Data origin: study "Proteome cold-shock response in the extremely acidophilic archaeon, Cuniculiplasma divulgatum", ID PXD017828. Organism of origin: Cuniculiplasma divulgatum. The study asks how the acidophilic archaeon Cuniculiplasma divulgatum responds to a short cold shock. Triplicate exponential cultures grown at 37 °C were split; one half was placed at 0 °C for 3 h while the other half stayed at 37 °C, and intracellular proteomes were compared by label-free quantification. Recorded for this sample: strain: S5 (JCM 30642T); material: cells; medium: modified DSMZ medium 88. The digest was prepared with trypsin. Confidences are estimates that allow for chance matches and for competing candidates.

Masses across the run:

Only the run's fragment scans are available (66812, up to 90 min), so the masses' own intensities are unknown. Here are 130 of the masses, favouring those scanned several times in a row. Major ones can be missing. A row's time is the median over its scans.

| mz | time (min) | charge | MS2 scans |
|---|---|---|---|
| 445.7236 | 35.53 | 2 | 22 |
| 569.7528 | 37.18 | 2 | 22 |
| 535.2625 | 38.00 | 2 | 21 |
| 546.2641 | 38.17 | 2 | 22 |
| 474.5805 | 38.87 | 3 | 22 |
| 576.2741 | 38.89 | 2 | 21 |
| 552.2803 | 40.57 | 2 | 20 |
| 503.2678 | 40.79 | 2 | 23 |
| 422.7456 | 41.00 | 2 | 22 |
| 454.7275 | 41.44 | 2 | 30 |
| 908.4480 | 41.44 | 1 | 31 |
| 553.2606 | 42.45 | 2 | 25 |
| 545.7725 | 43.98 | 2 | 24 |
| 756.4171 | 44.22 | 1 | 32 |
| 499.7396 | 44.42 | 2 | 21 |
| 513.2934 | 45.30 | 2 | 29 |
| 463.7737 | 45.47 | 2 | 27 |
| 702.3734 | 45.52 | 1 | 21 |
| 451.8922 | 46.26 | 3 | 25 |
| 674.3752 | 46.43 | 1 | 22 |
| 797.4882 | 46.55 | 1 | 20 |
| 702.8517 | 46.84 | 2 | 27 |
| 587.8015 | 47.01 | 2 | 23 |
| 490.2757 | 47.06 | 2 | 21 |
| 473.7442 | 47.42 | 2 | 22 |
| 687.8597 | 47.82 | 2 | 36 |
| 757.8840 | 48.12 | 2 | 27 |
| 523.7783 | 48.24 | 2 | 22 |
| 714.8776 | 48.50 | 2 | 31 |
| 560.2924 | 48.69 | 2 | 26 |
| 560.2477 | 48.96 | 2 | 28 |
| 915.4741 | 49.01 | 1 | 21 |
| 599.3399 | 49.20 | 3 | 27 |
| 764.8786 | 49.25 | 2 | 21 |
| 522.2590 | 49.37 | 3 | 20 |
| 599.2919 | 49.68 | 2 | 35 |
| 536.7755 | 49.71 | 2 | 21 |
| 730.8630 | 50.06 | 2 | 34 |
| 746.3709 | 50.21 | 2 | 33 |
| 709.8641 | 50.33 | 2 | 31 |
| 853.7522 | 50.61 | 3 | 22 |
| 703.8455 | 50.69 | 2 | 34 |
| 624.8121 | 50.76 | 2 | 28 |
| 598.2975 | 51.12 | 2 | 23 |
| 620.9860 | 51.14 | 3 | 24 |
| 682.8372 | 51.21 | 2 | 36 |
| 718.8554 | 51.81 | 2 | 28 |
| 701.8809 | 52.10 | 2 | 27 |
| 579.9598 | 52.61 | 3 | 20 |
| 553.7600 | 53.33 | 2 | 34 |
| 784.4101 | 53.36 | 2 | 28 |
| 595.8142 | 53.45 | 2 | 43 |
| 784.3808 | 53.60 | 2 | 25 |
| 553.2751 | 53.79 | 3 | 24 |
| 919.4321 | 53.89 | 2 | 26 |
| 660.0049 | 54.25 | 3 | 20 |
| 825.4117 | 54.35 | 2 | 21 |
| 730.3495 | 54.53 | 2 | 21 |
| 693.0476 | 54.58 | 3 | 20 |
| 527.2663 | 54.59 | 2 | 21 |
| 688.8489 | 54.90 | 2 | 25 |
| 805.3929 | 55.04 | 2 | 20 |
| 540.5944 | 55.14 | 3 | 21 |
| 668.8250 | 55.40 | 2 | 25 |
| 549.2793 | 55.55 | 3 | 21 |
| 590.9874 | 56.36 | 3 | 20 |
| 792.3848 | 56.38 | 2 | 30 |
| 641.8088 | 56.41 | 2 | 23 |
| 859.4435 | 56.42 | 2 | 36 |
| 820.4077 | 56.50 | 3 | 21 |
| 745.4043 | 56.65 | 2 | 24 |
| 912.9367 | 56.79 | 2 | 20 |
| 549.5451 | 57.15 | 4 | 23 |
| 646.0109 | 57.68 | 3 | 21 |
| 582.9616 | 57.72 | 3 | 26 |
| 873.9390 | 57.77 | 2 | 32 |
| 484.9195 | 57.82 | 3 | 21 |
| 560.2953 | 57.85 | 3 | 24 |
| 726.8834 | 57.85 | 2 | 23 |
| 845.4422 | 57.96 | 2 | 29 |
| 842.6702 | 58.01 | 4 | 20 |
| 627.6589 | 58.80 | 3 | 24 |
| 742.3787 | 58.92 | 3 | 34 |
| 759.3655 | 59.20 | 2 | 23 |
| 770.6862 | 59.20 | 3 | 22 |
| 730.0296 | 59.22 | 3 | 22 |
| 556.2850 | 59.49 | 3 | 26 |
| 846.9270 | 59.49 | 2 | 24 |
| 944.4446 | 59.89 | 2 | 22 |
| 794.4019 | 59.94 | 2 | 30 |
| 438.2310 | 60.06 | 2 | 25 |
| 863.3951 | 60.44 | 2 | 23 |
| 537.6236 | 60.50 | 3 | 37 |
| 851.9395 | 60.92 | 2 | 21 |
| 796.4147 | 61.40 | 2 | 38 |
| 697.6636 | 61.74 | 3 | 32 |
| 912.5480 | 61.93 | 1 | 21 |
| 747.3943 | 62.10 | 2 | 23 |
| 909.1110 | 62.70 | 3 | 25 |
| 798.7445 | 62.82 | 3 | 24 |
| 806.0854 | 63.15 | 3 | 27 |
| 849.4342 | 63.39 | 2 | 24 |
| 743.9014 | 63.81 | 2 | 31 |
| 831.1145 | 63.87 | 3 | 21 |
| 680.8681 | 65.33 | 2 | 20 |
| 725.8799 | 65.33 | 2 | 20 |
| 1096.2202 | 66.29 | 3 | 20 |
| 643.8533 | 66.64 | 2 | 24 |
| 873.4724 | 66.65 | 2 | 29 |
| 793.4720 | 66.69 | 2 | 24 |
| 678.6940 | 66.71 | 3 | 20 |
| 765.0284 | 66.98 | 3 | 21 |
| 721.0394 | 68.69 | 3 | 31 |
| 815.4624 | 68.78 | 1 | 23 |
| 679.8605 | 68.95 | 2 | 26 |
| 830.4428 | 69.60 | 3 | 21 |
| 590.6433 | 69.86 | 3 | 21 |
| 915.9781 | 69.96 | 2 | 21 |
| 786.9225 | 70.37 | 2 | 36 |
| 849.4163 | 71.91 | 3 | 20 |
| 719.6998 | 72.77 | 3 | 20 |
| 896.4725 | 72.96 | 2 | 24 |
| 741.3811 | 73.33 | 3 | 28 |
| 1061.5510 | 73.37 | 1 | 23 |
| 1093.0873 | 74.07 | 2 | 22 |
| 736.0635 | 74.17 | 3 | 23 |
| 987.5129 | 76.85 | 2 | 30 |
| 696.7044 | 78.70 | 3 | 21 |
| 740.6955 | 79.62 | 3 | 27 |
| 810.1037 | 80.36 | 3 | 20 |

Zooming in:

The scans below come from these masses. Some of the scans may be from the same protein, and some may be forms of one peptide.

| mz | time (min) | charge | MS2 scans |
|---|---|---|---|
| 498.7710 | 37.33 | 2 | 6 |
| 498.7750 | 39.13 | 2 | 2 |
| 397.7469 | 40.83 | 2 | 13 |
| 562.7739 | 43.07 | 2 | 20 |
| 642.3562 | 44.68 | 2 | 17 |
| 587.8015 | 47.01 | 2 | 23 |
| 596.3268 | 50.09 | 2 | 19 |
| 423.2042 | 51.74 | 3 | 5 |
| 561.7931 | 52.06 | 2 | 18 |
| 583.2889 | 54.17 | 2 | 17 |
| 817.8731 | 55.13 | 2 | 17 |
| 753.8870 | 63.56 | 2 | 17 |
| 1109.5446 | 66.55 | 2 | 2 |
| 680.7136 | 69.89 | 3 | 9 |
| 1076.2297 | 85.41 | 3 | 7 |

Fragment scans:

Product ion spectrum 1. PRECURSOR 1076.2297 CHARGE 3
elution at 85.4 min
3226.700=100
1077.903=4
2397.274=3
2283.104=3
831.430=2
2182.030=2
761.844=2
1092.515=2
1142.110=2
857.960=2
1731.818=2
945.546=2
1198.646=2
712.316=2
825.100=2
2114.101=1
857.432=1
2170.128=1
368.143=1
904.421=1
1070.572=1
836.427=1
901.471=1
What each peak is: 831.430 [y7], 2170.128 [b22], 1142.110 [b23(2+) +L], 1198.646 [b24(2+) +L], 1070.572 [precursor-NH3(3+)], 3226.700 [precursor]
Matches: {"ISADGVVEKPDVVGAIFGQTEGLLGEELDLR": "60%"}
Source protein: DNA primase DnaG (dnaG, A0A1N5W8K3), if the peptide is right

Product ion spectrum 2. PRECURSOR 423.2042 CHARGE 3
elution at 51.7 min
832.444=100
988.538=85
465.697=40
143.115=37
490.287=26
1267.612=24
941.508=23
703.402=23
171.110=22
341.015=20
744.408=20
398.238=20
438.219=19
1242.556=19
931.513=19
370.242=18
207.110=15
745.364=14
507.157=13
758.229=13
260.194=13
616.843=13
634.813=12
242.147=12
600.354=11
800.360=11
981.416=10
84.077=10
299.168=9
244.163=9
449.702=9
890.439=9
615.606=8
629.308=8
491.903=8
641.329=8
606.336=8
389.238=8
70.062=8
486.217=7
What each peak is: none made
Matches: unknown

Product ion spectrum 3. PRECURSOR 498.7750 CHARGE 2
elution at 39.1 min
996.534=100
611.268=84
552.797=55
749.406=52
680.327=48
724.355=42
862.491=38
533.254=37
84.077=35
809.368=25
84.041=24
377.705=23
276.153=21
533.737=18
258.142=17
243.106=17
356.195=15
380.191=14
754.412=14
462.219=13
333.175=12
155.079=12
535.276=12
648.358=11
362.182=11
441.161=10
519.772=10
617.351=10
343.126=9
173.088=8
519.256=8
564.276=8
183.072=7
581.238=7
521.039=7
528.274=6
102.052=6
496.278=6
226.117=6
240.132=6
What each peak is: 276.153 [y2 +EK], 617.351 [y5 +VIE], 754.412 [y6 +H], 377.705 [y6(2+)], 380.191 [b3 +EIH], 240.132 [b4(2+) +V], 258.142 [y2-H2O], 362.182 [b3-H2O], 996.534 [precursor]
Matches: {"EIHVIEEK": "90%"}
Source protein: DNA primase DnaG (dnaG, A0A1N5W8K3)

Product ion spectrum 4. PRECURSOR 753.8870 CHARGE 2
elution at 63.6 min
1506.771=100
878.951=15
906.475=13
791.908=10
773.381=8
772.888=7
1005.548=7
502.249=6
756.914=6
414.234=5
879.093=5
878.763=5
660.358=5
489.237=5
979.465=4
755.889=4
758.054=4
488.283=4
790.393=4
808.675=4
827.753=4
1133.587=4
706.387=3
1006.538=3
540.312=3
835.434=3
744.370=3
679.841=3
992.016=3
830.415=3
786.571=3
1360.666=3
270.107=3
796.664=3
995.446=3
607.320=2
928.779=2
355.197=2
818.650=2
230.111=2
What each peak is: 607.320 [y5], 706.387 [y6 +V], 835.434 [y7 +E], 906.475 [y8 +A], 1005.548 [y9 +V], 1133.587 [y10 +Q], 1506.771 [precursor]
Matches: {"EMLQVAEVDFVAR": "90%"}
Source protein: DNA primase DnaG (dnaG, A0A1N5W8K3)

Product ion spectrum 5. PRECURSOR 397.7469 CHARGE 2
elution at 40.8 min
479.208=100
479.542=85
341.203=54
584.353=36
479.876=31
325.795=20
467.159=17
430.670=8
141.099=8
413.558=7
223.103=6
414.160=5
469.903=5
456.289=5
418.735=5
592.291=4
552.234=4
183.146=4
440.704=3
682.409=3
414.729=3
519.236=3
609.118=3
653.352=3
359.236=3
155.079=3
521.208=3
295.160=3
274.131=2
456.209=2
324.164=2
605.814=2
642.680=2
What each peak is: 359.236 [y3 +AIR], 456.289 [y4 +P], 584.353 [y6 +AG], 341.203 [y7(2+) +P], 183.146 [a2]
Matches: {"LPAGPAIR": "98%"}
Source protein: DNA primase DnaG (dnaG, A0A1N5W8K3)

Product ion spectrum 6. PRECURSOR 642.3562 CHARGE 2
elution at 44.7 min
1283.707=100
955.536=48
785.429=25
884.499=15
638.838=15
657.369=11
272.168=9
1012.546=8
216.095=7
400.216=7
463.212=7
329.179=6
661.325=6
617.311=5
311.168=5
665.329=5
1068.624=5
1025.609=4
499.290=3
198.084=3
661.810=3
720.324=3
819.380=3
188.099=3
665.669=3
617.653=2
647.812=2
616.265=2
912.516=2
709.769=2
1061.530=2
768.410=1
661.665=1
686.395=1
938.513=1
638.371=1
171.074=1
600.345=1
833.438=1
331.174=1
What each peak is: 272.168 [y2 +PR], 600.345 [y5 +TNI], 657.369 [y6 +G], 884.499 [y8 +VQ], 955.536 [y9 +A], 1068.624 [y10 +I], 216.095 [b2 +NT], 329.179 [b3 +I], 400.216 [b4 +A], 499.290 [b5 +V], 785.429 [b8 +QGT], 1012.546 [b10 +NI], 768.410 [y7-NH3], 938.513 [y9-NH3], 198.084 [b2-H2O], 311.168 [b3-H2O], 188.099 [a2], 1283.707 [precursor]
Matches: {"NTIAVQGTNIPR": "99%"}
Source protein: DNA primase DnaG (dnaG, A0A1N5W8K3)

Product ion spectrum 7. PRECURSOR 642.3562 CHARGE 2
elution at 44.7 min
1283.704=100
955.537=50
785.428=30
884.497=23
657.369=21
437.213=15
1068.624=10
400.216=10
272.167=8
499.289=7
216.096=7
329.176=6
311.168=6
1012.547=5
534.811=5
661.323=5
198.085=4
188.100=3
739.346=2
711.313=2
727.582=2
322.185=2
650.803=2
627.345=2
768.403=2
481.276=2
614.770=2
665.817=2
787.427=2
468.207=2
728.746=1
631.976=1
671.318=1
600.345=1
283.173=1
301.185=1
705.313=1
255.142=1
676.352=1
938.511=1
Same precursor as scan 6 and at about the same time. Recurring here: that scan's b8, b10, y2, y5, y6, y8, y9 and y10.
What each peak is: 272.167 [y2 +PR], 600.345 [y5 +TNI], 657.369 [y6 +G], 884.497 [y8 +VQ], 955.537 [y9 +A], 1068.624 [y10 +I], 534.811 [y10(2+)], 216.096 [b2 +NT], 329.176 [b3 +I], 400.216 [b4 +A], 499.289 [b5 +V], 627.345 [b6 +Q], 785.428 [b8 +GT], 1012.547 [b10 +NI], 255.142 [y2-NH3], 938.511 [y9-NH3], 198.085 [b2-H2O], 311.168 [b3-H2O], 481.276 [b5-H2O], 768.403 [b8-NH3], 188.100 [a2], 301.185 [a3], 1283.704 [precursor]
Matches: {"NTIAVQGTNIPR": "99%"}
Source protein: DNA primase DnaG (dnaG, A0A1N5W8K3)

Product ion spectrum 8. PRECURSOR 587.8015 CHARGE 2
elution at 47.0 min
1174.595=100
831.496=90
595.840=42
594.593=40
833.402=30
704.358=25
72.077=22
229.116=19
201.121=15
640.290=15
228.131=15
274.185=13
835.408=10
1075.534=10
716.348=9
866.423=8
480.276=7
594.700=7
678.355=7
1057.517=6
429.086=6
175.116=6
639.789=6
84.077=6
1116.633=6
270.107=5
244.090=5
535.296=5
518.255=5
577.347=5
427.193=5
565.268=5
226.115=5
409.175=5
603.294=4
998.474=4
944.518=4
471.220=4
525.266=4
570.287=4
What each peak is: 175.116 [y1 +R], 274.185 [y2 +V], 518.255 [y4 +ED], 704.358 [y6 +SV], 833.402 [y7 +E], 1075.534 [y9 +EI], 229.116 [b2 +VE], 1057.517 [y9-H2O], 201.121 [a2], 1174.595 [precursor]
Matches: {"VEIESVEDVR": "99%"}
Source protein: DNA primase DnaG (dnaG, A0A1N5W8K3)

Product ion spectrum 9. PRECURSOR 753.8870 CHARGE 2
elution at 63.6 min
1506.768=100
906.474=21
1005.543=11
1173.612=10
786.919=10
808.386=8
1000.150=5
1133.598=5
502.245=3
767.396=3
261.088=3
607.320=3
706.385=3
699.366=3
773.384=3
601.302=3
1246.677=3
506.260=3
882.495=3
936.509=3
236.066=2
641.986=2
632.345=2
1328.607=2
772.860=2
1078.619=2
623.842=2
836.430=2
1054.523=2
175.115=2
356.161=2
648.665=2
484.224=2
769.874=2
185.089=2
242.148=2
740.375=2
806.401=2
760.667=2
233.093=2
The same precursor as scan 4 and at about the same time. Shared peaks include that scan's y5, y6, y8, y9 and y10.
What each peak is: 607.320 [y5], 706.385 [y6 +V], 906.474 [y8 +AE], 1005.543 [y9 +V], 1133.598 [y10 +Q], 1246.677 [y11 +L], 623.842 [y11(2+)], 261.088 [b2 +EM], 601.302 [b5 +LQV], 356.161 [b3-H2O], 484.224 [b4-H2O], 233.093 [a2], 1506.768 [precursor]
Matches: {"EMLQVAEVDFVAR": "99%"}
Source protein: DNA primase DnaG (dnaG, A0A1N5W8K3)

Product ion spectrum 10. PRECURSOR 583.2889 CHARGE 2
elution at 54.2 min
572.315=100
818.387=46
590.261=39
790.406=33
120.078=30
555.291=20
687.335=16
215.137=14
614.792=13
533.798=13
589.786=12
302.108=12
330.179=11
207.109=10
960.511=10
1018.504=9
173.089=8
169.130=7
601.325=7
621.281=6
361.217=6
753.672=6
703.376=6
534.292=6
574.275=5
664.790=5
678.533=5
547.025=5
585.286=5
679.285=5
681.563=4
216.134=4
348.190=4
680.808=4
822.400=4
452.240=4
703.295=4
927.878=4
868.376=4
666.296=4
What each peak is: 361.217 [y3 +SVR], 572.315 [y5 +PN], 687.335 [y6 +D], 818.387 [y7 +M], 1018.504 [y9 +SI], 348.190 [b3 +FSI], 555.291 [y5-NH3], 330.179 [b3-H2O], 207.109 [a2], 574.275 [precursor-H2O(2+)]
Matches: {"FSIMDPNSVR": "99%"}
Source protein: DNA primase DnaG (dnaG, A0A1N5W8K3)

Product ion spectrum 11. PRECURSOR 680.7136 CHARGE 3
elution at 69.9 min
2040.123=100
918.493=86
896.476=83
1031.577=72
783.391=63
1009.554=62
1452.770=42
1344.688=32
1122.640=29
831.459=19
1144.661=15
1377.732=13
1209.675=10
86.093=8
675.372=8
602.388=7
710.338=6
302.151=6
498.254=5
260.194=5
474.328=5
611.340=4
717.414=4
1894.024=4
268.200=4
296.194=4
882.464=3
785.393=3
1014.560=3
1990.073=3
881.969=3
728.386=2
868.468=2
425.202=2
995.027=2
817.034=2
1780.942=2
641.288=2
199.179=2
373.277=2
What each peak is: 260.194 [y2 +IK], 373.277 [y3 +L], 611.340 [b6], 1780.942 [b16], 1894.024 [b17 +I], 881.969 [b16-H2O(2+)], 882.464 [b16-NH3(2+)], 2040.123 [precursor]
Matches: {"LELSAPISDWKLQADLIK": "60%"}
Source protein: Glucoamylase (CPM_0848, A0A1N5UA67), if the peptide is right

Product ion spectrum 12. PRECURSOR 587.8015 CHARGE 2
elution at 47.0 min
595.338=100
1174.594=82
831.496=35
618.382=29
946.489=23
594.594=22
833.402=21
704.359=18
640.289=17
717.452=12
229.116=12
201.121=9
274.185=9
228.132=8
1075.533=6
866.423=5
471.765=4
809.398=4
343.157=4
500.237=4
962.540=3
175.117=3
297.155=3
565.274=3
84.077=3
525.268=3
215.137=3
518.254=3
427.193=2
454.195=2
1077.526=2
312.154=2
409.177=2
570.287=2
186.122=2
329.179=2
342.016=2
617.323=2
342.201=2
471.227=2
The same precursor as scan 8 and at about the same time. The peaks in common include that scan's b2, y1, y2, y4, y6, y7 and y9.
What each peak is: 175.117 [y1 +R], 274.185 [y2 +V], 518.254 [y4 +ED], 617.323 [y5 +V], 704.359 [y6 +S], 833.402 [y7 +E], 946.489 [y8 +I], 1075.533 [y9 +E], 229.116 [b2 +VE], 342.201 [b3 +I], 500.237 [y4-H2O], 201.121 [a2], 1174.594 [precursor]
Matches: {"VEIESVEDVR": "99%"}
Source protein: DNA primase DnaG (dnaG, A0A1N5W8K3)

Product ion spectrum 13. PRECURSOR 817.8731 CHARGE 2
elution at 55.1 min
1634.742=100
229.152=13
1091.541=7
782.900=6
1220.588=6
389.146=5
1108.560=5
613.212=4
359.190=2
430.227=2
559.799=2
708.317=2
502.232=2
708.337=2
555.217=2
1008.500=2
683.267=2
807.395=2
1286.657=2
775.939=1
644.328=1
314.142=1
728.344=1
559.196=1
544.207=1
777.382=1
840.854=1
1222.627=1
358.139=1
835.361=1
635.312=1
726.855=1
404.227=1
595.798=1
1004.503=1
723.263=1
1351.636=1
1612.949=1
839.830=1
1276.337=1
What each peak is: 359.190 [y3 +PDK], 430.227 [y4 +A], 1004.503 [y9], 1091.541 [y10 +S], 1220.588 [y11 +E], 1351.636 [y12 +M], 544.207 [b5], 1634.742 [precursor]
Matches: {"GEPMESFNLAEAPDK": "90%"}
Source protein: DNA primase DnaG (dnaG, A0A1N5W8K3)

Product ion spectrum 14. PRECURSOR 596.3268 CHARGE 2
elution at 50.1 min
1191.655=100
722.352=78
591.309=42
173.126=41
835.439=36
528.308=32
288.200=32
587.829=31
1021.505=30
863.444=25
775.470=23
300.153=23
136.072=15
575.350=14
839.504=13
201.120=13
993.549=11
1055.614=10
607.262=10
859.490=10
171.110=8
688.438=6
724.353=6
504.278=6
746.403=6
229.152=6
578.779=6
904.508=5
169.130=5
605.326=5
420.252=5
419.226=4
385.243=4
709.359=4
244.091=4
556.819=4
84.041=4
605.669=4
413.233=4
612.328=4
What each peak is: 575.350 [y5], 688.438 [y6 +I], 775.470 [y7 +S], 904.508 [y8 +E], 201.120 [b2 +TV], 173.126 [a2], 587.829 [precursor-NH3(2+)], 1191.655 [precursor]
Matches: {"TVSESIISTVR": "90%"}
Source protein: DNA primase DnaG (dnaG, A0A1N5W8K3)

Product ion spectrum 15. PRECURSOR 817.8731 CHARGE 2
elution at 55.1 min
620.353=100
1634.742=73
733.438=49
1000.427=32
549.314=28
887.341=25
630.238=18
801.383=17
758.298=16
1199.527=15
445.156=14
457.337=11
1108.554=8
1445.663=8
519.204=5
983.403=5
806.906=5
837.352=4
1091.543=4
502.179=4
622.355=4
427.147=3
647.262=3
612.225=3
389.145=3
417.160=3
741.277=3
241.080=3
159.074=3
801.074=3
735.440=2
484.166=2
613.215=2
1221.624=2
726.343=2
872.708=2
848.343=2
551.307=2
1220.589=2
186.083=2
What each peak is: 1091.543 [y10], 1220.589 [y11 +E], 159.074 [a2], 1634.742 [precursor]
Matches: {"GEPMESFNLAEAPDK": "60%"}
Source protein: DNA primase DnaG (dnaG, A0A1N5W8K3), if the peptide is right

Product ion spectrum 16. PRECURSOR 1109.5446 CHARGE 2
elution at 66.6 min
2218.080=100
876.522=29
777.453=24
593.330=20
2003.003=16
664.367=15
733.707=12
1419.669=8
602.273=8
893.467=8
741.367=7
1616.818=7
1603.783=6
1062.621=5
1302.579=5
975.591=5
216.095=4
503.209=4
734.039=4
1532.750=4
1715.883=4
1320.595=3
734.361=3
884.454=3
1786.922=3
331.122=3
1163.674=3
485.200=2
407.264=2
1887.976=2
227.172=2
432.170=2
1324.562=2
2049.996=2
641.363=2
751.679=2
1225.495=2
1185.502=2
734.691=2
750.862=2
What each peak is: none made
Matches: no confident match

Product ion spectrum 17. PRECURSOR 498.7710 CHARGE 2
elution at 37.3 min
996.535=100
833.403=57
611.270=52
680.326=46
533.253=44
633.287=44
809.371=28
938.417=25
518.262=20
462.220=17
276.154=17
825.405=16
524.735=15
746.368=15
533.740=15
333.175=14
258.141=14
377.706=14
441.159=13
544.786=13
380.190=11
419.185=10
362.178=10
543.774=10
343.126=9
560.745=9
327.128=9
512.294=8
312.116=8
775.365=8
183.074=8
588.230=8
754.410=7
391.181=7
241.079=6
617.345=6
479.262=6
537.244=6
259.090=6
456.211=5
The same precursor as scan 3, but 2 min earlier. The peaks in common include that scan's b3, y2, y5, y6 and y6(2+).
What each peak is: 276.154 [y2 +EK], 617.345 [y5 +VIE], 754.410 [y6 +H], 377.706 [y6(2+)], 380.190 [b3 +EIH], 479.262 [b4 +V], 258.141 [y2-H2O], 362.178 [b3-H2O], 996.535 [precursor]
Matches: {"EIHVIEEK": "90%"}
Source protein: DNA primase DnaG (dnaG, A0A1N5W8K3)

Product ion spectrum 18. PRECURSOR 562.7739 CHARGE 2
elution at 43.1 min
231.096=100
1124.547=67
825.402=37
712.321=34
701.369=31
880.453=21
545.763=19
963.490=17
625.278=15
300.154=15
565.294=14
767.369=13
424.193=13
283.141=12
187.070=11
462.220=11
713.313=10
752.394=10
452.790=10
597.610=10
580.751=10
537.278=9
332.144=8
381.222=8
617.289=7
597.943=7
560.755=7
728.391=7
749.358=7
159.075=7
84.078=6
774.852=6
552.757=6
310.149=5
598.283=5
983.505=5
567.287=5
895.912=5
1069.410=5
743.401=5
What each peak is: 462.220 [y4], 625.278 [y5 +Y], 712.321 [y6 +S], 825.402 [y7 +I], 187.070 [b2 +GE], 300.154 [b3 +I], 159.075 [a2], 1124.547 [precursor]
Matches: {"GEIISYGEEK": "99%"}
Source protein: DNA primase DnaG (dnaG, A0A1N5W8K3)

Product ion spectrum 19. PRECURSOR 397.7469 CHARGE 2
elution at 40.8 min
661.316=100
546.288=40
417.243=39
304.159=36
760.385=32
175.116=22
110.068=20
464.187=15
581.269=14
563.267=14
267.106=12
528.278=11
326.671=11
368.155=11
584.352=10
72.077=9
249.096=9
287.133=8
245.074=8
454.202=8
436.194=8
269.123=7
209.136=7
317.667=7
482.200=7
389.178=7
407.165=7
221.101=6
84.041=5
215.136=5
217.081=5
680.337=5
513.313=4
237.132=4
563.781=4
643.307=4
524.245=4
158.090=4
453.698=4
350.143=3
What each peak is: 175.116 [y1 +R], 513.313 [y5], 584.352 [y6 +A], 158.090 [y1-NH3]
Matches: {"LPAGPAIR": "90%"}
Source protein: DNA primase DnaG (dnaG, A0A1N5W8K3)

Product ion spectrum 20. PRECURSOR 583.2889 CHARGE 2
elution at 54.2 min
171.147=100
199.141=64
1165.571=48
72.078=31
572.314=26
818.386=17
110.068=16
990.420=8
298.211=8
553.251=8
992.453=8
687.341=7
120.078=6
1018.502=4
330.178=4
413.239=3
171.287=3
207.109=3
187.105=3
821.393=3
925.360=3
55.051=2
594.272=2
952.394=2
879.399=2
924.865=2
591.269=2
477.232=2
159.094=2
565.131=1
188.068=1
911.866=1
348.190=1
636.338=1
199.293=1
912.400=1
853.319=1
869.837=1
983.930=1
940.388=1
Same precursor as scan 10 and at about the same time. Shared peaks include that scan's b3, y5, y6, y7 and y9.
What each peak is: 572.314 [y5], 687.341 [y6 +D], 818.386 [y7 +M], 1018.502 [y9 +SI], 348.190 [b3 +FSI], 330.178 [b3-H2O], 207.109 [a2], 1165.571 [precursor], 120.078 [immonium F]
Matches: {"FSIMDPNSVR": "90%"}
Source protein: DNA primase DnaG (dnaG, A0A1N5W8K3)

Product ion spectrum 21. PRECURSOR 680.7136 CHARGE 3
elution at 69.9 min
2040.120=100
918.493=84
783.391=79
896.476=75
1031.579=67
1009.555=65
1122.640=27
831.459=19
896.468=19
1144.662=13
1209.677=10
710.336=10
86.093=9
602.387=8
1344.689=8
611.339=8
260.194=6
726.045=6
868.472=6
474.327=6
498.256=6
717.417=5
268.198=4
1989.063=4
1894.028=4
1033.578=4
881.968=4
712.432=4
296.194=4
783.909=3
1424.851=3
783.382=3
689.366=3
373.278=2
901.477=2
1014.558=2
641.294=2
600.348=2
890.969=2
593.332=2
What each peak is: 260.194 [y2 +IK], 373.278 [y3 +L], 611.339 [b6], 890.969 [b16(2+)], 1894.028 [b17 +I], 593.332 [b6-H2O], 881.968 [b16-H2O(2+)], 2040.120 [precursor]
Matches: {"LELSAPISDWKLQADLIK": "60%"}
Source protein: Glucoamylase (CPM_0848, A0A1N5UA67), if the peptide is right

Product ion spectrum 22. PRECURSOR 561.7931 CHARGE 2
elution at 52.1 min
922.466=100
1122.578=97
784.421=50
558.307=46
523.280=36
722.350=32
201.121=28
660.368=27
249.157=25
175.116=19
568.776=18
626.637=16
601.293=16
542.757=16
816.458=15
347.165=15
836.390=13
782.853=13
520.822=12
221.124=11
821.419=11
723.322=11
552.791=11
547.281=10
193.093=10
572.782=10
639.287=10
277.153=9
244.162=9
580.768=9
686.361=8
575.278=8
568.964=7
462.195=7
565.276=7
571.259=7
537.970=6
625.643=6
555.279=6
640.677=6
What each peak is: 175.116 [y1 +R], 347.165 [y3 +GD], 462.195 [y4 +D], 575.278 [y5 +L], 722.350 [y6 +F], 821.419 [y7 +V], 922.466 [y8 +T], 201.121 [b2 +TV], 552.791 [precursor-H2O(2+)], 1122.578 [precursor]
Matches: {"TVTVFLDGDR": "99%"}
Source protein: DNA primase DnaG (dnaG, A0A1N5W8K3)

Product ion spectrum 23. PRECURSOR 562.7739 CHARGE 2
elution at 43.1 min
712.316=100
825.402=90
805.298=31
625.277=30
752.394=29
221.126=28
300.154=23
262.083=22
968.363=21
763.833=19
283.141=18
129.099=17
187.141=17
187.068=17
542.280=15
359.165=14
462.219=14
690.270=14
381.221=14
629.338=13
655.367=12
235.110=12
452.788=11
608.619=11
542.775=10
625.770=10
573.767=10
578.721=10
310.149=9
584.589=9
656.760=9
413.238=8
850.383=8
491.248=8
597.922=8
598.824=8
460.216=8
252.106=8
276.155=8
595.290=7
The same precursor as scan 18 and at about the same time. Recurring here: that scan's b2, b3, y4, y5, y6 and y7.
What each peak is: 276.155 [y2 +EK], 462.219 [y4 +GE], 625.277 [y5 +Y], 712.316 [y6 +S], 825.402 [y7 +I], 187.068 [b2 +GE], 300.154 [b3 +I], 413.238 [b4 +I]
Matches: {"GEIISYGEEK": "99%"}
Source protein: DNA primase DnaG (dnaG, A0A1N5W8K3)

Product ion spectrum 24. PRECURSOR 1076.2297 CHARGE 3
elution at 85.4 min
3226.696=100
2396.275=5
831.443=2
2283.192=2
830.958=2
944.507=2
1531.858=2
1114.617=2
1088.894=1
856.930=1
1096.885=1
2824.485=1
What each peak is: 944.507 [y8], 1114.617 [y10 +GL], 2283.192 [b23], 2396.275 [b24 +L], 2824.485 [b28], 3226.696 [precursor]
Matches: {"ISADGVVEKPDVVGAIFGQTEGLLGEELDLR": "60%"}
Source protein: DNA primase DnaG (dnaG, A0A1N5W8K3), if the peptide is right

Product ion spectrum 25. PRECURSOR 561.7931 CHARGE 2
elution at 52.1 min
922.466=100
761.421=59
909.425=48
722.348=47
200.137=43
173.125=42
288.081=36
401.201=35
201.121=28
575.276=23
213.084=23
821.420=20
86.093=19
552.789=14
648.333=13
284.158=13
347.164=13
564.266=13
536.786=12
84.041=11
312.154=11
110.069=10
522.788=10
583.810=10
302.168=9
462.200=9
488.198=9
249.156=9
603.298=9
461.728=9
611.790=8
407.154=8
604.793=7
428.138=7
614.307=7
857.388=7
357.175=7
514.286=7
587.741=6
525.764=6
The same precursor as scan 22 and at about the same time. The peaks in common include that scan's b2, y3, y4, y5, y6, y7 and y8.
What each peak is: 347.164 [y3 +GDR], 462.200 [y4 +D], 575.276 [y5 +L], 722.348 [y6 +F], 821.420 [y7 +V], 922.466 [y8 +T], 461.728 [y8(2+)], 201.121 [b2 +TV], 302.168 [b3 +T], 284.158 [b3-H2O], 552.789 [precursor-H2O(2+)], 288.081 [int(DGD)]
Matches: {"TVTVFLDGDR": "99%"}
Source protein: DNA primase DnaG (dnaG, A0A1N5W8K3)

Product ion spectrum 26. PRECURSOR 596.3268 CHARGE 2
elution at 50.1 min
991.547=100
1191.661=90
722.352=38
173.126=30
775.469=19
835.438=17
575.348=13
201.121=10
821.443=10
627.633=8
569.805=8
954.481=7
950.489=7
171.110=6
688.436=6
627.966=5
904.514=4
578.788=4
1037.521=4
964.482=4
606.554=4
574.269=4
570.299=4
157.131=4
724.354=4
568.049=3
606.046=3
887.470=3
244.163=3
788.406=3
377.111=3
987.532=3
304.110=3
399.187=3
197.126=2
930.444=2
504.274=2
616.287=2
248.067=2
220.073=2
The same precursor as scan 14 and at about the same time. Recurring here: that scan's b2, y5, y6, y7 and y8.
What each peak is: 575.348 [y5], 688.436 [y6 +I], 775.469 [y7 +S], 904.514 [y8 +E], 991.547 [y9 +S], 201.121 [b2 +TV], 887.470 [y8-NH3], 399.187 [b4-H2O], 173.126 [a2], 1191.661 [precursor]
Matches: {"TVSESIISTVR": "90%"}
Source protein: DNA primase DnaG (dnaG, A0A1N5W8K3)

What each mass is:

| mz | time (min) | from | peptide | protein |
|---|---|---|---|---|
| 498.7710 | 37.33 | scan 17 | EIHVIEEK | dnaG |
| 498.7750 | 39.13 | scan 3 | EIHVIEEK | dnaG |
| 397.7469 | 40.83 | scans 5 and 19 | LPAGPAIR | dnaG |
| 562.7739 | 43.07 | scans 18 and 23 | GEIISYGEEK | dnaG |
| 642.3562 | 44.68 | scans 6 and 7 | NTIAVQGTNIPR | dnaG |
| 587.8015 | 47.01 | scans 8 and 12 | VEIESVEDVR | dnaG |
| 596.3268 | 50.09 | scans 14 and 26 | TVSESIISTVR | dnaG |
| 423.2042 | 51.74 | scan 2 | unlabelled | - |
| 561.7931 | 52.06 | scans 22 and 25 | TVTVFLDGDR | dnaG |
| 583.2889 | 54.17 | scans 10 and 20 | FSIMDPNSVR | dnaG |
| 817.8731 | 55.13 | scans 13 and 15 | GEPMESFNLAEAPDK | dnaG |
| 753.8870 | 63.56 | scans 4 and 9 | EMLQVAEVDFVAR | dnaG |
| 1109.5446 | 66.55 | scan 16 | unlabelled | - |
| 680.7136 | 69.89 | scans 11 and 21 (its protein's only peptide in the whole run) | LELSAPISDWKLQADLIK (uncertain) | Glucoamylase (A0A1N5UA67), if the peptide is right (rests on one peptide) |
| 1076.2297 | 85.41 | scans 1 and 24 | ISADGVVEKPDVVGAIFGQTEGLLGEELDLR (uncertain) | dnaG, if the peptide is right |

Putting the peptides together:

- Scans 3, 4, 5, 6, 7, 8, 9, 10, 12, 13, 14, 17, 18, 19, 20, 22, 23, 25 and 26: 10 peptides of DNA primase DnaG (dnaG, A0A1N5W8K3). These scans cover residues 103-112, 136-146, 152-169, 193-204, 214-223, 231-243, 339-346, 362-371 and 390-404 of its 459 residues. Scans 1, 15 and 24 may belong here too.